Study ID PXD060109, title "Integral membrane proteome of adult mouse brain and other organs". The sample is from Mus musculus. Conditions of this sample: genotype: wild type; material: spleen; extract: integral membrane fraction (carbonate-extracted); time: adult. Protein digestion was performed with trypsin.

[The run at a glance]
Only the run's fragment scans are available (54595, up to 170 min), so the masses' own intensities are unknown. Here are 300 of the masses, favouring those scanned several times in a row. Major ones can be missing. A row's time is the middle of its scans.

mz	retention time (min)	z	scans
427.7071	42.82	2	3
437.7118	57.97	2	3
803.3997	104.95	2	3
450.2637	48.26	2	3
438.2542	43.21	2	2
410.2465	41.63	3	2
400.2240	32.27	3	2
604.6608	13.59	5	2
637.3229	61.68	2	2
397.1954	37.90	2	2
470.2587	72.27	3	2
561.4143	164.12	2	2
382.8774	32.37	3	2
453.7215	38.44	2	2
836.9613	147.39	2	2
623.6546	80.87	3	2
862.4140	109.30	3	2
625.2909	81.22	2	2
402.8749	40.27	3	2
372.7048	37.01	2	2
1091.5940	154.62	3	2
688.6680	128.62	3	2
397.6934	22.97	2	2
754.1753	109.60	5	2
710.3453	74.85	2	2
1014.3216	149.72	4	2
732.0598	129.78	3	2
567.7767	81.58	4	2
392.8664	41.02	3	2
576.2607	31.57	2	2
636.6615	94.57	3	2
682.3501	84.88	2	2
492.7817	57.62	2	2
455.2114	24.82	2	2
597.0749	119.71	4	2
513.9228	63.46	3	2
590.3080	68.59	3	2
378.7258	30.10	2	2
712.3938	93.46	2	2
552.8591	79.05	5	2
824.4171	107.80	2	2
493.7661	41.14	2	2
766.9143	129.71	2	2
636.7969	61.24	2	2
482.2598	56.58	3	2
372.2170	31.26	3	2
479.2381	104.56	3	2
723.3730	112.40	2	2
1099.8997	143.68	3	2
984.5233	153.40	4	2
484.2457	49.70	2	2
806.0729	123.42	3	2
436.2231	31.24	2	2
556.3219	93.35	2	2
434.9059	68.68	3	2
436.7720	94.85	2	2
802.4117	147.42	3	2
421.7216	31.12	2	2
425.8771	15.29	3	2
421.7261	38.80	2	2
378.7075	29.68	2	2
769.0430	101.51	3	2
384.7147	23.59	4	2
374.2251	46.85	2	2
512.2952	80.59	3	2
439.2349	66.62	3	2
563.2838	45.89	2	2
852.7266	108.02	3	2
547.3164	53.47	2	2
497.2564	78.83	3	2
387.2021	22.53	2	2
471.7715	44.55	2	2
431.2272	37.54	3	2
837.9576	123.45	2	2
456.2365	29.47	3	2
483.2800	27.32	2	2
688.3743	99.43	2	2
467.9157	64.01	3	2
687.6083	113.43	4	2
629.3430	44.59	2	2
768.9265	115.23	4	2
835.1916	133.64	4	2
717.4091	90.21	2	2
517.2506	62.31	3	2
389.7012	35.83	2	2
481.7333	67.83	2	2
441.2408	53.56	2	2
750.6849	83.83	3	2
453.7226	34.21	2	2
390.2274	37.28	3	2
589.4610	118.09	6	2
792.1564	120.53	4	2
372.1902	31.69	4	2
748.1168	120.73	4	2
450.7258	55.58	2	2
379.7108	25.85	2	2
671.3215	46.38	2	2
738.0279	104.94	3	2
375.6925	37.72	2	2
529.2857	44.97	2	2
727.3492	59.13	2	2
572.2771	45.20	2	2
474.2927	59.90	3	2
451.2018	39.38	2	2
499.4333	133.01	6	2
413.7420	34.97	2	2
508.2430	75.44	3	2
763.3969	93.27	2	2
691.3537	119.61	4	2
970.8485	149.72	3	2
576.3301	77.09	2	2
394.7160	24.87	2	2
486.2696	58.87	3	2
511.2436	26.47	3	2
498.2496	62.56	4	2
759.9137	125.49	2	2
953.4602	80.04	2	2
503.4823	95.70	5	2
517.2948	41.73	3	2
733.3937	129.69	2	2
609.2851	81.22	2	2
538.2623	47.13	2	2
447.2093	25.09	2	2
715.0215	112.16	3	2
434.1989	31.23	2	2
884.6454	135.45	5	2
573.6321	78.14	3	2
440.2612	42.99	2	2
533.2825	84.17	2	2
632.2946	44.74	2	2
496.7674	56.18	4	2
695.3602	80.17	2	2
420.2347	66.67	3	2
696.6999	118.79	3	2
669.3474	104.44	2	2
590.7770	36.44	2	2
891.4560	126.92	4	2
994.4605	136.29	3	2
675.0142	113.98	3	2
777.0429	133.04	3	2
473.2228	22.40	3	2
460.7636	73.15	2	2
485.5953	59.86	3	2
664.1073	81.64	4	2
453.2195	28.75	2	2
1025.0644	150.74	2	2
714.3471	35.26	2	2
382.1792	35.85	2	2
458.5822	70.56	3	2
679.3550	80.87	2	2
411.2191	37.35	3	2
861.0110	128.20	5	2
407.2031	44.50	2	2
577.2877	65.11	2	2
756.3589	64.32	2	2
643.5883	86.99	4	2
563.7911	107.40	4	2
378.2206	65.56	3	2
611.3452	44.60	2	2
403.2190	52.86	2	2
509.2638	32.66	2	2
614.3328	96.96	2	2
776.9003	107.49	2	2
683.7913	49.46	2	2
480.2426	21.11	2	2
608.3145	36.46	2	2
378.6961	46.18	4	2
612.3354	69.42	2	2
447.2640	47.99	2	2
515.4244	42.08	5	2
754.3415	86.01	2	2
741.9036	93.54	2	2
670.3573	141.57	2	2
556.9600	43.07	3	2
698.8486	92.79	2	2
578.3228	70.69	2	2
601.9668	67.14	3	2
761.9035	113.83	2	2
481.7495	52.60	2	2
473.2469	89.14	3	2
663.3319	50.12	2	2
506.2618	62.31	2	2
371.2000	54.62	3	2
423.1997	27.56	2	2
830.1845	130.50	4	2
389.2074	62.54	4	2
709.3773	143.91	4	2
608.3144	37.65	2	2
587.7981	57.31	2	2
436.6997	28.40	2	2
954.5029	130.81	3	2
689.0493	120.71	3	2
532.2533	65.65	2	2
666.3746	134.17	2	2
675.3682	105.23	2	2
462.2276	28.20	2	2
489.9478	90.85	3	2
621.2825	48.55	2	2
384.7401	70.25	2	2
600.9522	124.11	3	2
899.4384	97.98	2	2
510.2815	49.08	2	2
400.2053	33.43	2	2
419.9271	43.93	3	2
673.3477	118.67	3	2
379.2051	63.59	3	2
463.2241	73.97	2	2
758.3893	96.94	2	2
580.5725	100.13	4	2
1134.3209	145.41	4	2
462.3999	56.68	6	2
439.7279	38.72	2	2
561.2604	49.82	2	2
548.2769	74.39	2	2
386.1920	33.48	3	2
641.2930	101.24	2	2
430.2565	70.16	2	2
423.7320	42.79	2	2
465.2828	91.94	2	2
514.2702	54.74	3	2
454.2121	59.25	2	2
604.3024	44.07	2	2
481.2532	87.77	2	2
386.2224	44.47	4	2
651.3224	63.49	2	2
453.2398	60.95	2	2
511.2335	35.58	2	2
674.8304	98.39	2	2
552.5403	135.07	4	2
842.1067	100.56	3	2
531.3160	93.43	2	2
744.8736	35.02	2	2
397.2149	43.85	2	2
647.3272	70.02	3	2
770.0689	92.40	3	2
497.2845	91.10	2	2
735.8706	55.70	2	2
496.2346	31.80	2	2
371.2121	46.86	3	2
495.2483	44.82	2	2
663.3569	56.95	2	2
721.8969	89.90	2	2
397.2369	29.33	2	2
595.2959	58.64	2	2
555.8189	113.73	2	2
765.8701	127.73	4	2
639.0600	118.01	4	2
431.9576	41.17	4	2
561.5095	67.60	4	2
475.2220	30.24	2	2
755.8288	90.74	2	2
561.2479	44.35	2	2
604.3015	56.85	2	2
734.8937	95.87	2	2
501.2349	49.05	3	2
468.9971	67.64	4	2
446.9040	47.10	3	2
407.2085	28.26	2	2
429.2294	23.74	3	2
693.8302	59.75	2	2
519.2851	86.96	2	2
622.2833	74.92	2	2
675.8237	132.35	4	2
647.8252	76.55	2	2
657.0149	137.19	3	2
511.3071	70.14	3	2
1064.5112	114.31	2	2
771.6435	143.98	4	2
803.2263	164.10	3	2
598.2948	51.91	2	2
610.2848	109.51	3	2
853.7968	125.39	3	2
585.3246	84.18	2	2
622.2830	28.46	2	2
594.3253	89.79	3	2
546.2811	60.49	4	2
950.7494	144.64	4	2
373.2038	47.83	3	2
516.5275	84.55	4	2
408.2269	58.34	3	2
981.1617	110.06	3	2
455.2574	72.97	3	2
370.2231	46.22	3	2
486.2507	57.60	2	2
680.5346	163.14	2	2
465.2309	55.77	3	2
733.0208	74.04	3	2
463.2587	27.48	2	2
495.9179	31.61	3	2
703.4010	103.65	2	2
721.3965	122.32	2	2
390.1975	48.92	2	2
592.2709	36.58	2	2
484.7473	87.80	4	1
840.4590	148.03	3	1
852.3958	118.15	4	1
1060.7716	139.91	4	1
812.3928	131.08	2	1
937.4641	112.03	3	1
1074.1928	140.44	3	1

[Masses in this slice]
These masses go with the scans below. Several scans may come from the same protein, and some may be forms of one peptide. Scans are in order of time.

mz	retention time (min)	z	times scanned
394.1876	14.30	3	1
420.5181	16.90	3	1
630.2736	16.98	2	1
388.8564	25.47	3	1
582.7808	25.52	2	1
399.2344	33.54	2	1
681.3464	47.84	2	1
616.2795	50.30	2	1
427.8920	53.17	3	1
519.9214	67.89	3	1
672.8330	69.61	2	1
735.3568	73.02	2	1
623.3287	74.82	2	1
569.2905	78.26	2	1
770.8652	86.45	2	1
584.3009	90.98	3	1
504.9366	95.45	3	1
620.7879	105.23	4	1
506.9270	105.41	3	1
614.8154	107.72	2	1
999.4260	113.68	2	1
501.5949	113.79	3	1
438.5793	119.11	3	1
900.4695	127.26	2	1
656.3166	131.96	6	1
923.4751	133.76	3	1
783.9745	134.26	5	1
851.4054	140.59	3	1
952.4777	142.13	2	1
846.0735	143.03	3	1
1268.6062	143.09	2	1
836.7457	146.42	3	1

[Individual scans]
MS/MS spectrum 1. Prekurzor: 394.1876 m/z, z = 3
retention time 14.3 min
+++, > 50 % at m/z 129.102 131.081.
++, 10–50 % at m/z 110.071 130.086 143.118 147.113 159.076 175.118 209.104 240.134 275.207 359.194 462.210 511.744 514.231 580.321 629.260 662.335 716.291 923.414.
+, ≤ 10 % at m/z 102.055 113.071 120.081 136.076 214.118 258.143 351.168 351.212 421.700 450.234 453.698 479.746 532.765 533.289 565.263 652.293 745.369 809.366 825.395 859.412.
Peak labels:
* 147.113 = y1
* 275.207 = y2
* 533.289 = y4
* 662.335 = y5
* 809.366 = y6
* 923.414 = y7
* 462.210 = y7(2+)
* 511.744 = y8(2+)
* 159.076 = b2
* 258.143 = b3
* 129.102 = y1-H2O
* 130.086 = y1-NH3
* 745.369 = y6-CH4SO
* 859.412 = y7-CH4SO
* 453.698 = y7-NH3(2+)
* 479.746 = y8-CH4SO(2+)
* 240.134 = b3-H2O
* 131.081 = a2
* 214.118 = int VN
* 102.055 = imm E
Best match: SAVNM(+15.99)EEEKK (very high)
Source protein: Alpha-mannosidase 2 (Man2a1, P27046)

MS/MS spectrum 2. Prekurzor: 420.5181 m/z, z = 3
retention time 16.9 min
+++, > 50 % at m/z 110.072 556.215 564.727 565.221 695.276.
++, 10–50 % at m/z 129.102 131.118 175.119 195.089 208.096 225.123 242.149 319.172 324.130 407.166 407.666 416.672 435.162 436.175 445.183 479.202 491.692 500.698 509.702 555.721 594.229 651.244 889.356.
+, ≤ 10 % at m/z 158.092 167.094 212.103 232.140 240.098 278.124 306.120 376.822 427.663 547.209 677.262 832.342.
Peak labels:
* 175.119 = y1
* 232.140 = y2
* 319.172 = y3
* 479.202 = y4
* 594.229 = y5
* 695.276 = y6
* 832.342 = y7
* 416.672 = y7(2+)
* 889.356 = y8
* 445.183 = y8(2+)
* 509.702 = y9(2+)
* 242.149 = b2
* 158.092 = y1-NH3
* 677.262 = y6-H2O
* 407.666 = y7-H2O(2+)
* 436.175 = y8-H2O(2+)
* 500.698 = y9-H2O(2+)
* 564.727 = y10-H2O(2+)
* 565.221 = y10-NH3(2+)
* 225.123 = b2-NH3
* 167.094 = int GH-CO
* 195.089 = int GH
* 306.120 = int EGH-H2O
* 324.130 = int EGH
* 110.072 = imm H
Best match: LQEGHTDC(+57.02)SGR (very high)
Source protein: Scavenger receptor cysteine-rich type 1 protein M130 (Cd163, Q2VLH6)

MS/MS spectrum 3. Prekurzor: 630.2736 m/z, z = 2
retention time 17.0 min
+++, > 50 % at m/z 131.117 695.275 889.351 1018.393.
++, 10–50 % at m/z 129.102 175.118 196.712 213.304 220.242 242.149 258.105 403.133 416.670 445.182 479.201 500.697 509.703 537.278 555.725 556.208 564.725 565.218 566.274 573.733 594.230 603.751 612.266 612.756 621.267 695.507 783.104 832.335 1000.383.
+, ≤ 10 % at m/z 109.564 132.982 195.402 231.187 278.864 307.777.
Same neutral mass as scan 2, at another charge and at about the same time. Recurring here: that scan's y4, y5, y6, y7, y7(2+), y8, y8(2+) and y9(2+).
Peak labels:
* 175.118 = y1
* 479.201 = y4
* 594.230 = y5
* 695.275 = y6
* 832.335 = y7
* 416.670 = y7(2+)
* 889.351 = y8
* 445.182 = y8(2+)
* 1018.393 = y9
* 509.703 = y9(2+)
* 573.733 = y10(2+)
* 242.149 = b2
* 1000.383 = y9-H2O
* 500.697 = y9-H2O(2+)
* 564.725 = y10-H2O(2+)
* 565.218 = y10-NH3(2+)
* 621.267 = prec-H2O(2+)
* 258.105 = int QE
Best match: LQEGHTDC(+57.02)SGR (very high)
Source protein: Scavenger receptor cysteine-rich type 1 protein M130 (Cd163, Q2VLH6)

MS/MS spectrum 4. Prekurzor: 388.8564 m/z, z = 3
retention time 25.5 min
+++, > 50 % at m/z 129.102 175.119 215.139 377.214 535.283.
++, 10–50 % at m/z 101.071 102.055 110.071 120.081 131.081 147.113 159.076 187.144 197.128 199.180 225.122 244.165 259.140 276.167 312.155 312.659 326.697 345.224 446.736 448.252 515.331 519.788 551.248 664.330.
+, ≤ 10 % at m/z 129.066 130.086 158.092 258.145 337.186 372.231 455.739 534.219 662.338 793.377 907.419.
Compared with scan 1, the neutral mass is about 15.99 Da lighter. Shared peaks include scan 1's b2, b3, y1 and y5. Shifted by that mass: scan 1's y6 to 793.377, y7 to 907.419.
Peak labels:
* 147.113 = y1
* 662.338 = y5
* 793.377 = y6
* 907.419 = y7
* 159.076 = b2
* 258.145 = b3
* 129.102 = y1-H2O
* 130.086 = y1-NH3
* 131.081 = a2
* 102.055 = imm E
Best match: SAVNMEEEKK (high)
Source protein: Alpha-mannosidase 2 (Man2a1, P27046)

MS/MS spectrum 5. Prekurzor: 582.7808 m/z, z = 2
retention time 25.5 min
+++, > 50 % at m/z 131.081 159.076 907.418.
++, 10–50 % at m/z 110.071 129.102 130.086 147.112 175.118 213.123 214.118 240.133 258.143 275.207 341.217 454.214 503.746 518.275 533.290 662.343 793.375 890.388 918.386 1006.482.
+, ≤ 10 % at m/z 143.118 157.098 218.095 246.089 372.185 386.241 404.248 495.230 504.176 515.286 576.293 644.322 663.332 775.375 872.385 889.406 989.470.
The same neutral mass as scan 4, at another charge and at about the same time. Shared peaks include scan 4's b2, b3, y1, y5, y6 and y7.
Peak labels:
* 147.112 = y1
* 275.207 = y2
* 404.248 = y3
* 533.290 = y4
* 662.343 = y5
* 793.375 = y6
* 907.418 = y7
* 454.214 = y7(2+)
* 1006.482 = y8
* 503.746 = y8(2+)
* 159.076 = b2
* 258.143 = b3
* 372.185 = b4
* 129.102 = y1-H2O
* 130.086 = y1-NH3
* 386.241 = y3-H2O
* 515.286 = y4-H2O
* 644.322 = y5-H2O
* 775.375 = y6-H2O
* 889.406 = y7-H2O
* 890.388 = y7-NH3
* 989.470 = y8-NH3
* 495.230 = y8-NH3(2+)
* 240.133 = b3-H2O
* 131.081 = a2
* 214.118 = int VN
* 218.095 = int NM-CO
* 246.089 = int NM
* 504.176 = int NMEE
Best match: SAVNMEEEKK (very high)
Source protein: Alpha-mannosidase 2 (Man2a1, P27046)

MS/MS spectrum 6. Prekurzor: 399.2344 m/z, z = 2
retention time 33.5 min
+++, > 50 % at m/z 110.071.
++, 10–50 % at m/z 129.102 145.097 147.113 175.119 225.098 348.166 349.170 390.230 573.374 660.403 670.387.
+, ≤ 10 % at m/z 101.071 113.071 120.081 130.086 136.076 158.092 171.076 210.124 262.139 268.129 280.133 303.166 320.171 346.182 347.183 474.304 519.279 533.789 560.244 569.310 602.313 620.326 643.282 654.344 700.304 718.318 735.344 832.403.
Peak labels:
* 175.119 = y1
* 474.304 = y4
* 573.374 = y5
* 660.403 = y6
* 225.098 = b2
* 158.092 = y1-NH3
* 390.230 = prec-H2O(2+)
* 110.071 = imm H
Best match: HSVVSIR (very high)
Source protein: Alpha-mannosidase 2 (Man2a1, P27046)

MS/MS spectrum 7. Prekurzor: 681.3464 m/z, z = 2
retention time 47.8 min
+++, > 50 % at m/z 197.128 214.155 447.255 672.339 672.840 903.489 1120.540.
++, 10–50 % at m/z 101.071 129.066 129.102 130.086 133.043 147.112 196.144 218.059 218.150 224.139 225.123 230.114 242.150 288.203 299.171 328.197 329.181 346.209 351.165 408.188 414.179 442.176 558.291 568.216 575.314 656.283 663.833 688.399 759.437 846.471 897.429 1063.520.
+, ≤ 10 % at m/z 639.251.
Peak labels:
* 147.112 = y1
* 218.150 = y2
* 346.209 = y3
* 447.255 = y4
* 575.314 = y5
* 688.399 = y6
* 759.437 = y7
* 846.471 = y8
* 903.489 = y9
* 1063.520 = y10
* 1120.540 = y11
* 242.150 = b2
* 299.171 = b3
* 129.102 = y1-H2O
* 130.086 = y1-NH3
* 328.197 = y3-H2O
* 329.181 = y3-NH3
* 558.291 = y5-NH3
* 224.139 = b2-H2O
* 225.123 = b2-NH3
* 442.176 = b4-NH3
* 656.283 = b7-H2O
* 897.429 = b9-H2O
* 101.071 = a1
* 214.155 = a2
* 672.339 = prec-H2O(2+)
* 218.059 = int GC(+57.02)
* 230.114 = int QT
* 133.043 = imm C(cam)
* 672.840 = prec-H2O(2+) iso1
Best match: QLGC(+57.02)GSALQTQAK (very high)
Source protein: Scavenger receptor cysteine-rich type 1 protein M130 (Cd163, Q2VLH6)

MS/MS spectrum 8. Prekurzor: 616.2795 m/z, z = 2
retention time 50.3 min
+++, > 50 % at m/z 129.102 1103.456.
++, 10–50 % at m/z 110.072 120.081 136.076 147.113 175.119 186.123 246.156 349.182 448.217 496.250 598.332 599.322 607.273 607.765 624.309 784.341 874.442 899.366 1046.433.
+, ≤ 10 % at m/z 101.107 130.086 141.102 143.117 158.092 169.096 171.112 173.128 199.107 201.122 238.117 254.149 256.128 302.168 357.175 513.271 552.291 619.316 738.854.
Peak labels:
* 175.119 = y1
* 349.182 = y3
* 496.250 = y4
* 624.309 = y5
* 784.341 = y6
* 899.366 = y7
* 1046.433 = y8
* 1103.456 = y9
* 186.123 = b2
* 448.217 = b4
* 158.092 = y1-NH3
* 169.096 = b2-NH3
* 101.107 = a1
* 607.273 = prec-H2O(2+)
* 607.765 = prec-NH3(2+)
* 120.081 = imm F
Best match: KGFDC(+57.02)QFSSR (very high)
Source protein: Alpha-mannosidase 2 (Man2a1, P27046)

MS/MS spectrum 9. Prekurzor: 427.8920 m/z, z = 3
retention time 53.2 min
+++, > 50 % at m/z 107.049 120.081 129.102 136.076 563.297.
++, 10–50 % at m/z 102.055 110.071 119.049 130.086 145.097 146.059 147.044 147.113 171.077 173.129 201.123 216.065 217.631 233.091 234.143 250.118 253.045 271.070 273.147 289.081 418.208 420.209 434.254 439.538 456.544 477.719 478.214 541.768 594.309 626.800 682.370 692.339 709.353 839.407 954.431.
Peak labels:
* 147.113 = y1
* 709.353 = y5
* 129.102 = y1-H2O
* 130.086 = y1-NH3
* 692.339 = y5-NH3
* 136.076 = imm Y
Best match: AQM(+15.99)LLDQYRK (very low)
Source protein: Alpha-mannosidase 2 (Man2a1, P27046), if the peptide is right

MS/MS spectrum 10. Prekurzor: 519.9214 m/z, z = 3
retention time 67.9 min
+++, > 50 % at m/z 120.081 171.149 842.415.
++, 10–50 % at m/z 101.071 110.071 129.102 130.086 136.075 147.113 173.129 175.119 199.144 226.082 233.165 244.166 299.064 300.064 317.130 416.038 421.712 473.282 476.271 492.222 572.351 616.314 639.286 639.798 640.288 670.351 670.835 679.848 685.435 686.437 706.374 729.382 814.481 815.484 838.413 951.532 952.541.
Peak labels:
* 147.113 = y1
* 616.314 = y6
* 842.415 = y8
* 421.712 = y8(2+)
* 317.130 = b3
* 129.102 = y1-H2O
* 130.086 = y1-NH3
* 492.222 = int PEGAH
* 639.286 = int PEGAHF
* 101.071 = imm Q
* 110.071 = imm H
* 120.081 = imm F
Best match: C(+57.02)GVAQSIPEGAHFGK (high)
Source protein: Scavenger receptor cysteine-rich type 1 protein M130 (Cd163, Q2VLH6)

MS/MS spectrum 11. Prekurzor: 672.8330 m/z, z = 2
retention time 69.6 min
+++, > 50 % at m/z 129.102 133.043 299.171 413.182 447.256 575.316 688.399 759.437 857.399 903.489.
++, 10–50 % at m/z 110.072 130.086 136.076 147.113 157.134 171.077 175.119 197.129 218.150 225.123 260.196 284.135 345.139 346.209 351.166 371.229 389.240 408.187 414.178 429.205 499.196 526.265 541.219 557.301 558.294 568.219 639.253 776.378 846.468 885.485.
Against scan 7, this peptide measures about 17.03 Da lighter. The peaks in common include that scan's y2, y3, y4, y5, y6, y7, y8 and y9. Shifted by that mass: that scan's b2 to 225.123.
Peak labels:
* 147.113 = y1
* 218.150 = y2
* 346.209 = y3
* 447.256 = y4
* 575.316 = y5
* 688.399 = y6
* 759.437 = y7
* 846.468 = y8
* 903.489 = y9
* 225.123 = b2
* 499.196 = b5
* 129.102 = y1-H2O
* 130.086 = y1-NH3
* 557.301 = y5-H2O
* 885.485 = y9-H2O
* 568.219 = b6-H2O
* 639.253 = b7-H2O
* 197.129 = a2
* 133.043 = imm C(cam)
Best match: (-17.03)-QLGC(+57.02)GSALQTQAK (very high)
Source protein: Scavenger receptor cysteine-rich type 1 protein M130 (Cd163, Q2VLH6)

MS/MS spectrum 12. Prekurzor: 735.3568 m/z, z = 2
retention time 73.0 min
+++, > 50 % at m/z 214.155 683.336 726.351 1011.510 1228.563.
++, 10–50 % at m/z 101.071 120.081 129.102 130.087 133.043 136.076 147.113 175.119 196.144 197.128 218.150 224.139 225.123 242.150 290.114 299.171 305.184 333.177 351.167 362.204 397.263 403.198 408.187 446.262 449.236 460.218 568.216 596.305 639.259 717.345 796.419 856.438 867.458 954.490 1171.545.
Peak labels:
* 147.113 = y1
* 218.150 = y2
* 305.184 = y3
* 362.204 = y4
* 449.236 = y5
* 596.305 = y6
* 683.336 = y7
* 796.419 = y8
* 867.458 = y9
* 954.490 = y10
* 1011.510 = y11
* 1171.545 = y12
* 1228.563 = y13
* 242.150 = b2
* 299.171 = b3
* 129.102 = y1-H2O
* 130.087 = y1-NH3
* 224.139 = b2-H2O
* 225.123 = b2-NH3
* 101.071 = a1
* 214.155 = a2
* 726.351 = prec-H2O(2+)
* 120.081 = imm F
* 133.043 = imm C(cam)
Best match: QLGC(+57.02)GSAISFSGSAK (very high)
Source protein: Scavenger receptor cysteine-rich type 1 protein M130 (Cd163, Q2VLH6)

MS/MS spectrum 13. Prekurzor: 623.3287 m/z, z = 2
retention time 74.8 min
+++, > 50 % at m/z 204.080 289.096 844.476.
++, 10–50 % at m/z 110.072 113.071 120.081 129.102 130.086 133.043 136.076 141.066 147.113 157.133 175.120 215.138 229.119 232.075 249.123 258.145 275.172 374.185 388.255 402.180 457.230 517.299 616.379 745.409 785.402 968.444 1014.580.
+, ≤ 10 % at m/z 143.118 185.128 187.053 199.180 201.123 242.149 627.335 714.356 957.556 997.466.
Peak labels:
* 147.113 = y1
* 275.172 = y2
* 388.255 = y3
* 517.299 = y4
* 745.409 = y6
* 844.476 = y7
* 957.556 = y8
* 1014.580 = y9
* 232.075 = b2
* 289.096 = b3
* 402.180 = b4
* 129.102 = y1-H2O
* 130.086 = y1-NH3
* 258.145 = y2-NH3
* 133.043 = a1
* 204.080 = a2
* 374.185 = a4
* 201.123 = int VE-CO
* 229.119 = int VE
* 242.149 = int IQ
* 457.230 = int VEVE
Best match: C(+57.02)AGIVEVEIQK (very high)
Source protein: Scavenger receptor cysteine-rich type 1 protein M130 (Cd163, Q2VLH6)

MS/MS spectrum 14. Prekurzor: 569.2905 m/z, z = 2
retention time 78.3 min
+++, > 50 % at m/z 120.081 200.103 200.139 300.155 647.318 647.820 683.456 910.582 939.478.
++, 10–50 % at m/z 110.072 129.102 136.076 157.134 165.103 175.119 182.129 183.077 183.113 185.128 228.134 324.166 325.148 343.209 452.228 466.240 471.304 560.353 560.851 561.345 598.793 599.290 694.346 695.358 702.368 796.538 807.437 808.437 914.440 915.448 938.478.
Peak labels:
* 175.119 = y1
* 466.240 = y3
* 694.346 = y5
* 807.437 = y6
* 938.478 = y7
* 200.103 = b2
* 183.077 = b2-NH3
* 136.076 = imm Y
Best match: AQMLLDQYR (very high)
Source protein: Alpha-mannosidase 2 (Man2a1, P27046)

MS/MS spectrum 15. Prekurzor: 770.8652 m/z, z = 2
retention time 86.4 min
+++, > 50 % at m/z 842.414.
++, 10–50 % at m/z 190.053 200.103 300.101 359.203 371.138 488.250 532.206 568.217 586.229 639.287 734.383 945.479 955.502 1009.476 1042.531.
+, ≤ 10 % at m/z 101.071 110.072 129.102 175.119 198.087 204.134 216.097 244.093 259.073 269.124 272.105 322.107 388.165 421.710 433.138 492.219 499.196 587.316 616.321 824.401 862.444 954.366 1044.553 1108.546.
Relative to scan 10, the neutral mass is about 17.03 Da lighter. The peaks in common include that scan's y6, y8 and y8(2+). Shifted by that mass: scan 10's b3 to 300.101.
Peak labels:
* 204.134 = y2
* 616.321 = y6
* 842.414 = y8
* 421.710 = y8(2+)
* 955.502 = y9
* 1042.531 = y10
* 300.101 = b3
* 371.138 = b4
* 499.196 = b5
* 586.229 = b6
* 129.102 = y1-H2O
* 824.401 = y8-H2O
* 568.217 = b6-H2O
* 272.105 = a3
* 198.087 = int QS-H2O
* 200.103 = int AQ
* 216.097 = int QS
* 492.219 = int PEGAH
* 639.287 = int PEGAHF
* 101.071 = imm Q
* 110.072 = imm H
Best match: C(+39.99)GVAQSIPEGAHFGK (moderate)
Source protein: Scavenger receptor cysteine-rich type 1 protein M130 (Cd163, Q2VLH6), if the peptide is right

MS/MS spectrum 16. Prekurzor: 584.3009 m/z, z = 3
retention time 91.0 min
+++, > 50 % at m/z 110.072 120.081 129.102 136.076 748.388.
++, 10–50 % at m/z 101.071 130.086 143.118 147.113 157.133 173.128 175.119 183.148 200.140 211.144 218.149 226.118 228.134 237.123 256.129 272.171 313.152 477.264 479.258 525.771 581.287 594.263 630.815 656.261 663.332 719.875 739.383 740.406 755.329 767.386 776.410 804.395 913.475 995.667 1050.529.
Peak labels:
* 147.113 = y1
* 218.149 = y2
* 477.264 = y5
* 776.410 = y8
* 913.475 = y9
* 1050.529 = y10
* 525.771 = y10(2+)
* 663.332 = y12(2+)
* 719.875 = y13(2+)
* 748.388 = y14(2+)
* 256.129 = b2
* 313.152 = b3
* 767.386 = b14(2+)
* 129.102 = y1-H2O
* 130.086 = y1-NH3
* 200.140 = y2-H2O
* 581.287 = y11-NH3(2+)
* 739.383 = y14-H2O(2+)
* 228.134 = a2
* 101.071 = imm Q
* 110.072 = imm H
* 120.081 = imm F
Best match: (+27.99)-NLGLFQHHDAITGTAK (high)
Source protein: Alpha-mannosidase 2 (Man2a1, P27046)

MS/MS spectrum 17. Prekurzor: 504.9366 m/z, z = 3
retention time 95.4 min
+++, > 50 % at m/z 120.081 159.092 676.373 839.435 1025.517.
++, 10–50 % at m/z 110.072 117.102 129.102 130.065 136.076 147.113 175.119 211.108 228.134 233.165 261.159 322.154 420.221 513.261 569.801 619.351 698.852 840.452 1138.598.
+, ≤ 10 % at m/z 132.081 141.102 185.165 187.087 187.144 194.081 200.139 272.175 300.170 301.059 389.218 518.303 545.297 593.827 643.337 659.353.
Peak labels:
* 175.119 = y1
* 518.303 = y4
* 619.351 = y5
* 676.373 = y6
* 839.435 = y7
* 420.221 = y7(2+)
* 1025.517 = y8
* 513.261 = y8(2+)
* 1138.598 = y9
* 569.801 = y9(2+)
* 643.337 = y10(2+)
* 228.134 = b2
* 698.852 = y11-NH3(2+)
* 211.108 = b2-NH3
* 200.139 = a2
* 233.165 = int FL-CO
* 261.159 = int FL
* 272.175 = int LW-CO
* 300.170 = int LW
* 389.218 = int QFL
* 120.081 = imm F
* 136.076 = imm Y
* 159.092 = imm W
Best match: VQFLWYGTTNKR (very high)
Source protein: Alpha-mannosidase 2 (Man2a1, P27046)

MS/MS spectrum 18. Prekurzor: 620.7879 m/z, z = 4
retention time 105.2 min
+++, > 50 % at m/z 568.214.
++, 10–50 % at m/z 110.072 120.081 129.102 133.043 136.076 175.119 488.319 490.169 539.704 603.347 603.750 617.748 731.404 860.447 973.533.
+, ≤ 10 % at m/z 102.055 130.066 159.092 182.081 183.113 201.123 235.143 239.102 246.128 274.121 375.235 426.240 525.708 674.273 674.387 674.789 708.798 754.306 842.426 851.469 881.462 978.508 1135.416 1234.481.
Peak labels:
* 175.119 = y1
* 375.235 = y3
* 488.319 = y4
* 603.347 = y5
* 674.387 = y6
* 731.404 = y7
* 860.447 = y8
* 973.533 = y9
* 490.169 = b8(2+)
* 539.704 = b9(2+)
* 1135.416 = b10
* 568.214 = b10(2+)
* 1234.481 = b11
* 617.748 = b11(2+)
* 754.306 = b13(2+)
* 183.113 = int LS-H2O
* 201.123 = int LS
* 246.128 = int IC(+57.02)-CO
* 274.121 = int IC(+57.02)
* 102.055 = imm E
* 110.072 = imm H
* 133.043 = imm C(cam)
Best match: HNC(+57.02)DHAEDVGVIC(+57.02)LEGADLSLR (very high)
Source protein: Scavenger receptor cysteine-rich type 1 protein M130 (Cd163, Q2VLH6)

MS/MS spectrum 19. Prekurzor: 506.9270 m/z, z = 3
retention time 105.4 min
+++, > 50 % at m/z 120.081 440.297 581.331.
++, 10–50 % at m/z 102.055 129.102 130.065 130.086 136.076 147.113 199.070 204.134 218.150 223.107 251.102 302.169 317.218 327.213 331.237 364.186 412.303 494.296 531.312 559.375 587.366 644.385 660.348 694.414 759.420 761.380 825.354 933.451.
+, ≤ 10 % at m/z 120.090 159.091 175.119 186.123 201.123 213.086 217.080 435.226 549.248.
Peak labels:
* 147.113 = y1
* 218.150 = y2
* 331.237 = y3
* 494.296 = y4
* 581.331 = y5
* 694.414 = y6
* 825.354 = b6
* 129.102 = y1-H2O
* 130.086 = y1-NH3
* 201.123 = y2-NH3
* 199.070 = int SE-H2O
* 217.080 = int SE
* 223.107 = int SY-CO
* 251.102 = int SY
* 364.186 = int ISY
* 435.226 = int SYLA
* 102.055 = imm E
* 120.081 = imm F
* 136.076 = imm Y
* 159.091 = imm W
Best match: KFM(+15.99)WSEISYLAK (very high)
Source protein: Alpha-mannosidase 2 (Man2a1, P27046)
Probable second peptide in the scan: RLGIFGDTEDVLGK/3 at m/z 507.28, with y2 204.134, y3 317.218, b3 327.213, b4 440.297, y5 531.312, b5 587.366, b6 644.385, y9 933.451

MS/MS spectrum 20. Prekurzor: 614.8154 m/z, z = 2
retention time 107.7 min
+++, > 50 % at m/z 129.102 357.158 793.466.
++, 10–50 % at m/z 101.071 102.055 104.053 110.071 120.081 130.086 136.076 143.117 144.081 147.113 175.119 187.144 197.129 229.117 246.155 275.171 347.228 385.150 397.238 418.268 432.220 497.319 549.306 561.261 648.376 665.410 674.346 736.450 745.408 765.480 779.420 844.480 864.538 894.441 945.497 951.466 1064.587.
Peak labels:
* 147.113 = y1
* 275.171 = y2
* 745.408 = y6
* 844.480 = y7
* 385.150 = b4
* 129.102 = y1-H2O
* 130.086 = y1-NH3
* 357.158 = a4
* 101.071 = imm Q
* 102.055 = imm E
Best match: C(+39.99)AGIVEVEIQK (very low)
Source protein: Scavenger receptor cysteine-rich type 1 protein M130 (Cd163, Q2VLH6), if the peptide is right

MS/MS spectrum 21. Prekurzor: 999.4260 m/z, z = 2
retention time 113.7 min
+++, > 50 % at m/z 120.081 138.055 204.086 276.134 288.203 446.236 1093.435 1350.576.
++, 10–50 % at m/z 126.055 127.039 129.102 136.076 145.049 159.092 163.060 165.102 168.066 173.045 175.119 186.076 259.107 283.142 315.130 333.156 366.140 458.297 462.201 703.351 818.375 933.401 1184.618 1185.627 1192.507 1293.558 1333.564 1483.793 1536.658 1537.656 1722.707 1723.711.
Peak labels:
* 175.119 = y1
* 288.203 = y2
* 703.351 = y5
* 818.375 = y6
* 933.401 = y7
* 1093.435 = y8
* 1192.507 = y9
* 1293.558 = y10
* 1350.576 = y11
* 1536.658 = y12
* 1722.707 = y14
* 276.134 = b2
* 333.156 = b3
* 462.201 = b4
* 259.107 = b2-NH3
* 315.130 = int QGE
* 120.081 = imm F
* 159.092 = imm W
* 1537.656 = y12 iso1
* 1723.711 = y14 iso1
Best match: FQGEWGTVC(+57.02)DDNWDLR (very high)
Source protein: Scavenger receptor cysteine-rich type 1 protein M130 (Cd163, Q2VLH6)

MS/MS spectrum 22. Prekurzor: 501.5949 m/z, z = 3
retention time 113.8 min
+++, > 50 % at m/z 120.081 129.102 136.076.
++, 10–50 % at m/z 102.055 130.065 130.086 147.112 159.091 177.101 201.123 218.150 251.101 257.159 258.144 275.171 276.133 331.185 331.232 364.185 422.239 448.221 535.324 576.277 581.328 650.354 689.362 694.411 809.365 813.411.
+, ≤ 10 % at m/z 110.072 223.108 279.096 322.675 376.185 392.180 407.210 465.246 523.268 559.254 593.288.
Compared with scan 19, the neutral mass is about 16.00 Da lighter. Recurring here: that scan's y1, y2, y3, y5 and y6. Shifted by that mass: that scan's b6 to 809.365.
Peak labels:
* 147.112 = y1
* 218.150 = y2
* 331.232 = y3
* 581.328 = y5
* 694.411 = y6
* 407.210 = b3
* 593.288 = b4
* 809.365 = b6
* 129.102 = y1-H2O
* 130.086 = y1-NH3
* 201.123 = y2-NH3
* 223.108 = int SY-CO
* 251.101 = int SY
* 364.185 = int ISY
* 102.055 = imm E
* 120.081 = imm F
* 136.076 = imm Y
* 159.091 = imm W
Best match: KFMWSEISYLAK (very high)
Source protein: Alpha-mannosidase 2 (Man2a1, P27046)
Probable second peptide in the scan: GFKDQIYDIFQK/3 at m/z 501.26, with y2 275.171, y3 422.239, b4 448.221, y4 535.324, b5 576.277, b6 689.362, y6 813.411

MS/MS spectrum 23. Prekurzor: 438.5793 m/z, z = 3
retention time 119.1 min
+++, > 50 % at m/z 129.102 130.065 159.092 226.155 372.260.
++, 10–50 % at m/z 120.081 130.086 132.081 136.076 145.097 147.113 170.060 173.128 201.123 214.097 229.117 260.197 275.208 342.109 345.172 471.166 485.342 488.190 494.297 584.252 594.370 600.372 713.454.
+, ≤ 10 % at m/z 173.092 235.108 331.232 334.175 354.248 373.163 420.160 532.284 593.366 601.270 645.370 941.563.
Peak labels:
* 147.113 = y1
* 275.208 = y2
* 372.260 = y3
* 485.342 = y4
* 600.372 = y5
* 713.454 = y6
* 941.563 = y8
* 373.163 = b2
* 488.190 = b3
* 601.270 = b4
* 129.102 = y1-H2O
* 130.086 = y1-NH3
* 354.248 = y3-H2O
* 345.172 = a2
* 201.123 = int DI-CO
* 226.155 = int PK
* 229.117 = int DI
* 159.092 = imm W
Best match: WWDIIDIPKK (very high)
Source protein: Alpha-mannosidase 2 (Man2a1, P27046)

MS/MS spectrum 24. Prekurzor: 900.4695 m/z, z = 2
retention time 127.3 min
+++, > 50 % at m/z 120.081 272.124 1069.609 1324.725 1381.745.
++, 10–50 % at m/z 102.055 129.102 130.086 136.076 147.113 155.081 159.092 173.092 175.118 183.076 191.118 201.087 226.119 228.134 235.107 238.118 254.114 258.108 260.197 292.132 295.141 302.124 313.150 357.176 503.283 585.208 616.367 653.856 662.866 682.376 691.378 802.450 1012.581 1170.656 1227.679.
Peak labels:
* 147.113 = y1
* 260.197 = y2
* 503.283 = y4
* 616.367 = y5
* 802.450 = y6
* 1012.581 = y8
* 1069.609 = y9
* 1170.656 = y10
* 1227.679 = y11
* 1324.725 = y12
* 662.866 = y12(2+)
* 1381.745 = y13
* 691.378 = y13(2+)
* 201.087 = b2
* 272.124 = b3
* 129.102 = y1-H2O
* 130.086 = y1-NH3
* 653.856 = y12-H2O(2+)
* 682.376 = y13-H2O(2+)
* 183.076 = b2-H2O
* 254.114 = b3-H2O
* 102.055 = a1
* 173.092 = a2
* 155.081 = int GP
* 228.134 = int LN
* 313.150 = int GPGT
* 357.176 = int LNE
* 120.081 = imm F
* 159.092 = imm W
Best match: EAAFGPGTGPIWLNEIK (very high)
Source protein: Scavenger receptor cysteine-rich type 1 protein M130 (Cd163, Q2VLH6)

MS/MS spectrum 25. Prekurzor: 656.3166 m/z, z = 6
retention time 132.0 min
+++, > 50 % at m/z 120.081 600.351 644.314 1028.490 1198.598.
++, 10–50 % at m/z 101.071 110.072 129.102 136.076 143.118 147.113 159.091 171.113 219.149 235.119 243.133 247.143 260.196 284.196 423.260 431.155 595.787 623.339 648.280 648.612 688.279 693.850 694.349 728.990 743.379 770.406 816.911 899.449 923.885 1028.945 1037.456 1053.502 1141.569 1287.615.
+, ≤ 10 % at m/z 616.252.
Peak labels:
* 147.113 = y1
* 260.196 = y2
* 600.351 = y5
* 1053.502 = y9
* 595.787 = y10(2+)
* 1287.615 = y11
* 644.314 = y11(2+)
* 693.850 = y12(2+)
* 743.379 = y13(2+)
* 816.911 = y14(2+)
* 1037.456 = b17(2+)
* 129.102 = y1-H2O
* 431.155 = b4-NH3
* 923.885 = b15-NH3(2+)
* 1028.945 = b17-NH3(2+)
* 101.071 = a1
* 219.149 = int VF-CO
* 235.119 = int PH
* 247.143 = int VF
* 688.279 = int PHSHND
* 110.072 = imm H
* 120.081 = imm F
* 136.076 = imm Y
* 159.091 = imm W
* 694.349 = y12(2+) iso1
Best match: QGFDIKYEADEWDHEPLQVFVVPHSHNDPGWLK (high)
Source protein: Alpha-mannosidase 2 (Man2a1, P27046)

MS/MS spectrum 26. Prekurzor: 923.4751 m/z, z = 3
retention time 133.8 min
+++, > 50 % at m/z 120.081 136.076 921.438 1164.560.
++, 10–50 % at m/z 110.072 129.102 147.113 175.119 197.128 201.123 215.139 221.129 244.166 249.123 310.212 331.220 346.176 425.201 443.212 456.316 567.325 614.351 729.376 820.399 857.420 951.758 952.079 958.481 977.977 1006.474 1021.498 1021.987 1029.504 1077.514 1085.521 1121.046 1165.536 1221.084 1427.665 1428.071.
Peak labels:
* 175.119 = y1
* 331.220 = y2
* 921.438 = y17(2+)
* 977.977 = y18(2+)
* 1021.498 = y19(2+)
* 1085.521 = y20(2+)
* 1121.046 = y21(2+)
* 1164.560 = y22(2+)
* 1221.084 = y23(2+)
* 215.139 = b2
* 197.128 = b2-H2O
* 310.212 = b3-H2O
* 201.123 = int LS
* 120.081 = imm F
Best match: LTLLSAQSLGASSMASGQIEVFMDRR (high)
Source protein: Alpha-mannosidase 2 (Man2a1, P27046)

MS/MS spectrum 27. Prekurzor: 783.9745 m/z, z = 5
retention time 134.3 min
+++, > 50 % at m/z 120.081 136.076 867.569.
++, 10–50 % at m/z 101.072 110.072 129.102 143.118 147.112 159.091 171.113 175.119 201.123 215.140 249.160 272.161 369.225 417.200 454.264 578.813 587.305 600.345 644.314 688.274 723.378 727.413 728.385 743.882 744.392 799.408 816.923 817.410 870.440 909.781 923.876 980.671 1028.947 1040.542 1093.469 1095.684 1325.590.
Against scan 25, this peptide measures about 17.02 Da lighter. Recurring here: that scan's y1, y5, y11(2+) and y14(2+). Moved by the same mass, divided by the ion's charge: scan 25's b17(2+) to 1028.947.
Peak labels:
* 147.112 = y1
* 600.345 = y5
* 644.314 = y11(2+)
* 816.923 = y14(2+)
* 923.876 = b15(2+)
* 1028.947 = b17(2+)
* 129.102 = y1-H2O
* 688.274 = int PHSHND
* 101.072 = imm Q
* 110.072 = imm H
* 120.081 = imm F
* 136.076 = imm Y
* 159.091 = imm W
Best match: (-17.03)-QGFDIKYEADEWDHEPLQVFVVPHSHNDPGWLK (low)
Source protein: Alpha-mannosidase 2 (Man2a1, P27046), if the peptide is right

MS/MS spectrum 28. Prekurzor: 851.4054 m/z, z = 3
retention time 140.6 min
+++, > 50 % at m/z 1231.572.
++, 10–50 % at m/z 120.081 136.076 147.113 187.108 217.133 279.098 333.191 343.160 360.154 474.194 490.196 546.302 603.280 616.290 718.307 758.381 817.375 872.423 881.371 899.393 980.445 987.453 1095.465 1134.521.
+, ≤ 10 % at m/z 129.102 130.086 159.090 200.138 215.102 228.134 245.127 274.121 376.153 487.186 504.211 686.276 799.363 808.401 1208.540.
Peak labels:
* 147.113 = y1
* 333.191 = y2
* 546.302 = y5
* 758.381 = y7
* 872.423 = y8
* 987.453 = y9
* 1134.521 = y10
* 1231.572 = y11
* 616.290 = y11(2+)
* 215.102 = b2
* 343.160 = b3
* 490.196 = b4
* 603.280 = b5
* 718.307 = b6
* 817.375 = b7
* 980.445 = b8
* 1095.465 = b9
* 1208.540 = b10
* 129.102 = y1-H2O
* 130.086 = y1-NH3
* 799.363 = b7-H2O
* 187.108 = a2
* 200.138 = int VQ-CO
* 217.133 = int PF-CO
* 228.134 = int VQ
* 245.127 = int PF
* 279.098 = int YD
* 360.154 = int PFD
* 376.153 = int M(+15.99)LD
* 504.211 = int QM(+15.99)LD
* 686.276 = int PFDNPD
* 120.081 = imm F
* 136.076 = imm Y
* 159.090 = imm W
Best match: DVQM(+15.99)LDVYDLIPFDNPDGGVWK (very high)
Source protein: Alpha-mannosidase 2 (Man2a1, P27046)

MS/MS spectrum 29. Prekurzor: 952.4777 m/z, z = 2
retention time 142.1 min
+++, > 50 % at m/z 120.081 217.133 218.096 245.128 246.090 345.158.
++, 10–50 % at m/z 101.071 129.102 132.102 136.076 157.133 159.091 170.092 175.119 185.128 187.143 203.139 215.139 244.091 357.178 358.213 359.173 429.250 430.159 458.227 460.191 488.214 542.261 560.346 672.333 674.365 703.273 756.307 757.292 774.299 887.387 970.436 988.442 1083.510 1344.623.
Peak labels:
* 132.102 = y1
* 203.139 = y2
* 560.346 = y5
* 246.090 = b2
* 345.158 = b3
* 460.191 = b4
* 703.273 = b7
* 774.299 = b8
* 887.387 = b9
* 988.442 = b10
* 1344.623 = b13
* 185.128 = y2-H2O
* 756.307 = b8-H2O
* 757.292 = b8-NH3
* 970.436 = b10-H2O
* 1083.510 = b11-H2O
* 218.096 = a2
* 187.143 = int IT-CO
* 215.139 = int IT
* 217.133 = int PF-CO
* 244.091 = int EN
* 245.128 = int PF
* 357.178 = int IEN
* 358.213 = int PFL
* 359.173 = int NPF
* 429.250 = int PFLA
* 458.227 = int TIEN
* 488.214 = int ENPF
* 120.081 = imm F
Best match: NMVDAGDAITIENPFLAI (very high)
Source protein: Alpha-mannosidase 2 (Man2a1, P27046)

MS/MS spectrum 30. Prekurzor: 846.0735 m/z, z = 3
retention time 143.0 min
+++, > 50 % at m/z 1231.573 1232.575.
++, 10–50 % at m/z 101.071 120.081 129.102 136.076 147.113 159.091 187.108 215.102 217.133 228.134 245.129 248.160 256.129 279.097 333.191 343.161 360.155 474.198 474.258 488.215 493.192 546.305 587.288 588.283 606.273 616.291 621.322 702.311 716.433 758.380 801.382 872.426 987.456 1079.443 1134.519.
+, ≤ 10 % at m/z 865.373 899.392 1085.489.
Compared with scan 28, the neutral mass is about 16.00 Da lighter. The peaks in common include that scan's y2, y5, y7, y8, y9, y10, y11 and y11(2+). Shifted by that mass: that scan's b4 to 474.198, b5 to 587.288, b6 to 702.311, b7 to 801.382.
Peak labels:
* 147.113 = y1
* 333.191 = y2
* 546.305 = y5
* 758.380 = y7
* 872.426 = y8
* 987.456 = y9
* 1134.519 = y10
* 1231.573 = y11
* 616.291 = y11(2+)
* 215.102 = b2
* 343.161 = b3
* 474.198 = b4
* 587.288 = b5
* 702.311 = b6
* 801.382 = b7
* 129.102 = y1-H2O
* 187.108 = a2
* 217.133 = int PF-CO
* 228.134 = int VQ
* 245.129 = int PF
* 279.097 = int YD
* 360.155 = int PFD
* 488.215 = int QMLD
* 493.192 = int DVYD
* 101.071 = imm Q
* 120.081 = imm F
* 136.076 = imm Y
* 159.091 = imm W
* 1232.575 = y11 iso1
Best match: DVQMLDVYDLIPFDNPDGGVWK (very high)
Source protein: Alpha-mannosidase 2 (Man2a1, P27046)

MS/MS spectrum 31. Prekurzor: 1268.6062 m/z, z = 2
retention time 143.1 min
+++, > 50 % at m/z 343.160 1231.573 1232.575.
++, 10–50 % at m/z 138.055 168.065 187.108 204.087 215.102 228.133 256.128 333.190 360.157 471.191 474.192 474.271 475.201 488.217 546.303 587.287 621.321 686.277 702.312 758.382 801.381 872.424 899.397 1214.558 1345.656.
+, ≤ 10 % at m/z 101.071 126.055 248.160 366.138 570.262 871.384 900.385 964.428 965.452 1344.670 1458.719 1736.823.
The same neutral mass as scan 30, in a different charge state and at about the same time. Recurring here: scan 30's b5, b6, b7, y2, y5, y7, y8 and y11.
Peak labels:
* 333.190 = y2
* 546.303 = y5
* 758.382 = y7
* 872.424 = y8
* 1231.573 = y11
* 215.102 = b2
* 343.160 = b3
* 587.287 = b5
* 702.312 = b6
* 801.381 = b7
* 570.262 = b5-NH3
* 187.108 = a2
* 228.133 = int VQ
* 360.157 = int MLD
* 488.217 = int QMLD
* 686.277 = int PFDNPD
* 101.071 = imm Q
* 1232.575 = y11 iso1
Best match: DVQMLDVYDLIPFDNPDGGVWK (very high)
Source protein: Alpha-mannosidase 2 (Man2a1, P27046)

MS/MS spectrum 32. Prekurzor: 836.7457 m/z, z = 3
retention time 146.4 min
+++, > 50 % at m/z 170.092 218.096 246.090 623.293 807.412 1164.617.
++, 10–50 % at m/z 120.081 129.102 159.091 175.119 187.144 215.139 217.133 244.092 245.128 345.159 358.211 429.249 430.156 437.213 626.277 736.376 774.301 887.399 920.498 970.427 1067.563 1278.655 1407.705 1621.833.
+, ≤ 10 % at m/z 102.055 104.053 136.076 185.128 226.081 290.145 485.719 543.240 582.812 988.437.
Against scan 29, this peptide measures about 604.27 Da heavier. The peaks in common include that scan's b2, b3, b8 and b10. Moved by the same mass: scan 29's y1 to 736.376 (y5 here), y2 to 807.412 (y6 here), y5 to 1164.617 (y9 here).
Peak labels:
* 175.119 = y1
* 290.145 = y2
* 437.213 = y3
* 623.293 = y4
* 736.376 = y5
* 807.412 = y6
* 920.498 = y7
* 1067.563 = y8
* 1164.617 = y9
* 582.812 = y9(2+)
* 1278.655 = y10
* 1407.705 = y11
* 1621.833 = y13
* 246.090 = b2
* 345.159 = b3
* 774.301 = b8
* 988.437 = b10
* 970.427 = b10-H2O
* 218.096 = a2
* 185.128 = int AI
* 187.144 = int IT-CO
* 215.139 = int IT
* 217.133 = int PF-CO
* 226.081 = int EN-H2O
* 244.092 = int EN
* 245.128 = int PF
* 358.211 = int PFL
* 429.249 = int PFLA
* 102.055 = imm E
* 104.053 = imm M
* 120.081 = imm F
* 159.091 = imm W
Best match: NMVDAGDAITIENPFLAIWFDR (very high)
Source protein: Alpha-mannosidase 2 (Man2a1, P27046)

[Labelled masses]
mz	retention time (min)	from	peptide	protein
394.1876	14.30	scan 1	SAVNM(+15.99)EEEKK	Man2a1
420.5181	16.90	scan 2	LQEGHTDC(+57.02)SGR	Cd163
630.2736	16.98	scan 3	LQEGHTDC(+57.02)SGR	Cd163
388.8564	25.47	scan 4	SAVNMEEEKK	Man2a1
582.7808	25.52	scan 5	SAVNMEEEKK	Man2a1
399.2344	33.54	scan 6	HSVVSIR	Man2a1
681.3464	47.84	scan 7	QLGC(+57.02)GSALQTQAK	Cd163
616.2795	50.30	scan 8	KGFDC(+57.02)QFSSR	Man2a1
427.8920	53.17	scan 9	AQM(+15.99)LLDQYRK (only a guess)	Man2a1, if the peptide is right
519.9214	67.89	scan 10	C(+57.02)GVAQSIPEGAHFGK	Cd163
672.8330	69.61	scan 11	(-17.03)-QLGC(+57.02)GSALQTQAK	Cd163
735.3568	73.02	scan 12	QLGC(+57.02)GSAISFSGSAK	Cd163
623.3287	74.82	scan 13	C(+57.02)AGIVEVEIQK	Cd163
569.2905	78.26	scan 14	AQMLLDQYR	Man2a1
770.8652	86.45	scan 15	C(+39.99)GVAQSIPEGAHFGK (uncertain)	Cd163, if the peptide is right
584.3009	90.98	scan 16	(+27.99)-NLGLFQHHDAITGTAK	Man2a1
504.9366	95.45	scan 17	VQFLWYGTTNKR	Man2a1
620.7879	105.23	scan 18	HNC(+57.02)DHAEDVGVIC(+57.02)LEGADLSLR	Cd163
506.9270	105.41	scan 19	KFM(+15.99)WSEISYLAK	Man2a1
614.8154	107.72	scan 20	C(+39.99)AGIVEVEIQK (only a guess)	Cd163, if the peptide is right
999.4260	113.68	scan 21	FQGEWGTVC(+57.02)DDNWDLR	Cd163
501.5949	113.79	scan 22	KFMWSEISYLAK	Man2a1
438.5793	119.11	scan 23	WWDIIDIPKK	Man2a1
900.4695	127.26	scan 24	EAAFGPGTGPIWLNEIK	Cd163
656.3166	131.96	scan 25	QGFDIKYEADEWDHEPLQVFVVPHSHNDPGWLK	Man2a1
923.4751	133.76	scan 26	LTLLSAQSLGASSMASGQIEVFMDRR	Man2a1
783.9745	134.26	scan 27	(-17.03)-QGFDIKYEADEWDHEPLQVFVVPHSHNDPGWLK (uncertain)	Man2a1, if the peptide is right
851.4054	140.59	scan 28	DVQM(+15.99)LDVYDLIPFDNPDGGVWK	Man2a1
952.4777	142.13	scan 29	NMVDAGDAITIENPFLAI	Man2a1
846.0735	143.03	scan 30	DVQMLDVYDLIPFDNPDGGVWK	Man2a1
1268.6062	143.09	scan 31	DVQMLDVYDLIPFDNPDGGVWK	Man2a1
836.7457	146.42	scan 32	NMVDAGDAITIENPFLAIWFDR	Man2a1

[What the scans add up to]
- Scans 1, 4, 5, 6, 8, 14, 16, 17, 19, 22, 23, 25, 26, 28, 29, 30, 31 and 32: 13 peptides of Alpha-mannosidase 2 (Man2a1, P27046). These scans cover residues 127-181, 209-230, 399-407, 561-576, 661-667, 751-772, 792-803, 933-958, 989-998 and 1077-1086 of its 1150 residues. Scans 9 and 27 may belong here too.
- Scans 2, 3, 7, 10, 11, 12, 13, 18, 21 and 24: 8 peptides of Scavenger receptor cysteine-rich type 1 protein M130 (Cd163, Q2VLH6). These scans cover residues 198-212, 245-266, 282-297, 381-391, 412-424, 625-639, 932-942 and 982-998 of its 1121 residues. Scans 15 and 20 may belong here too.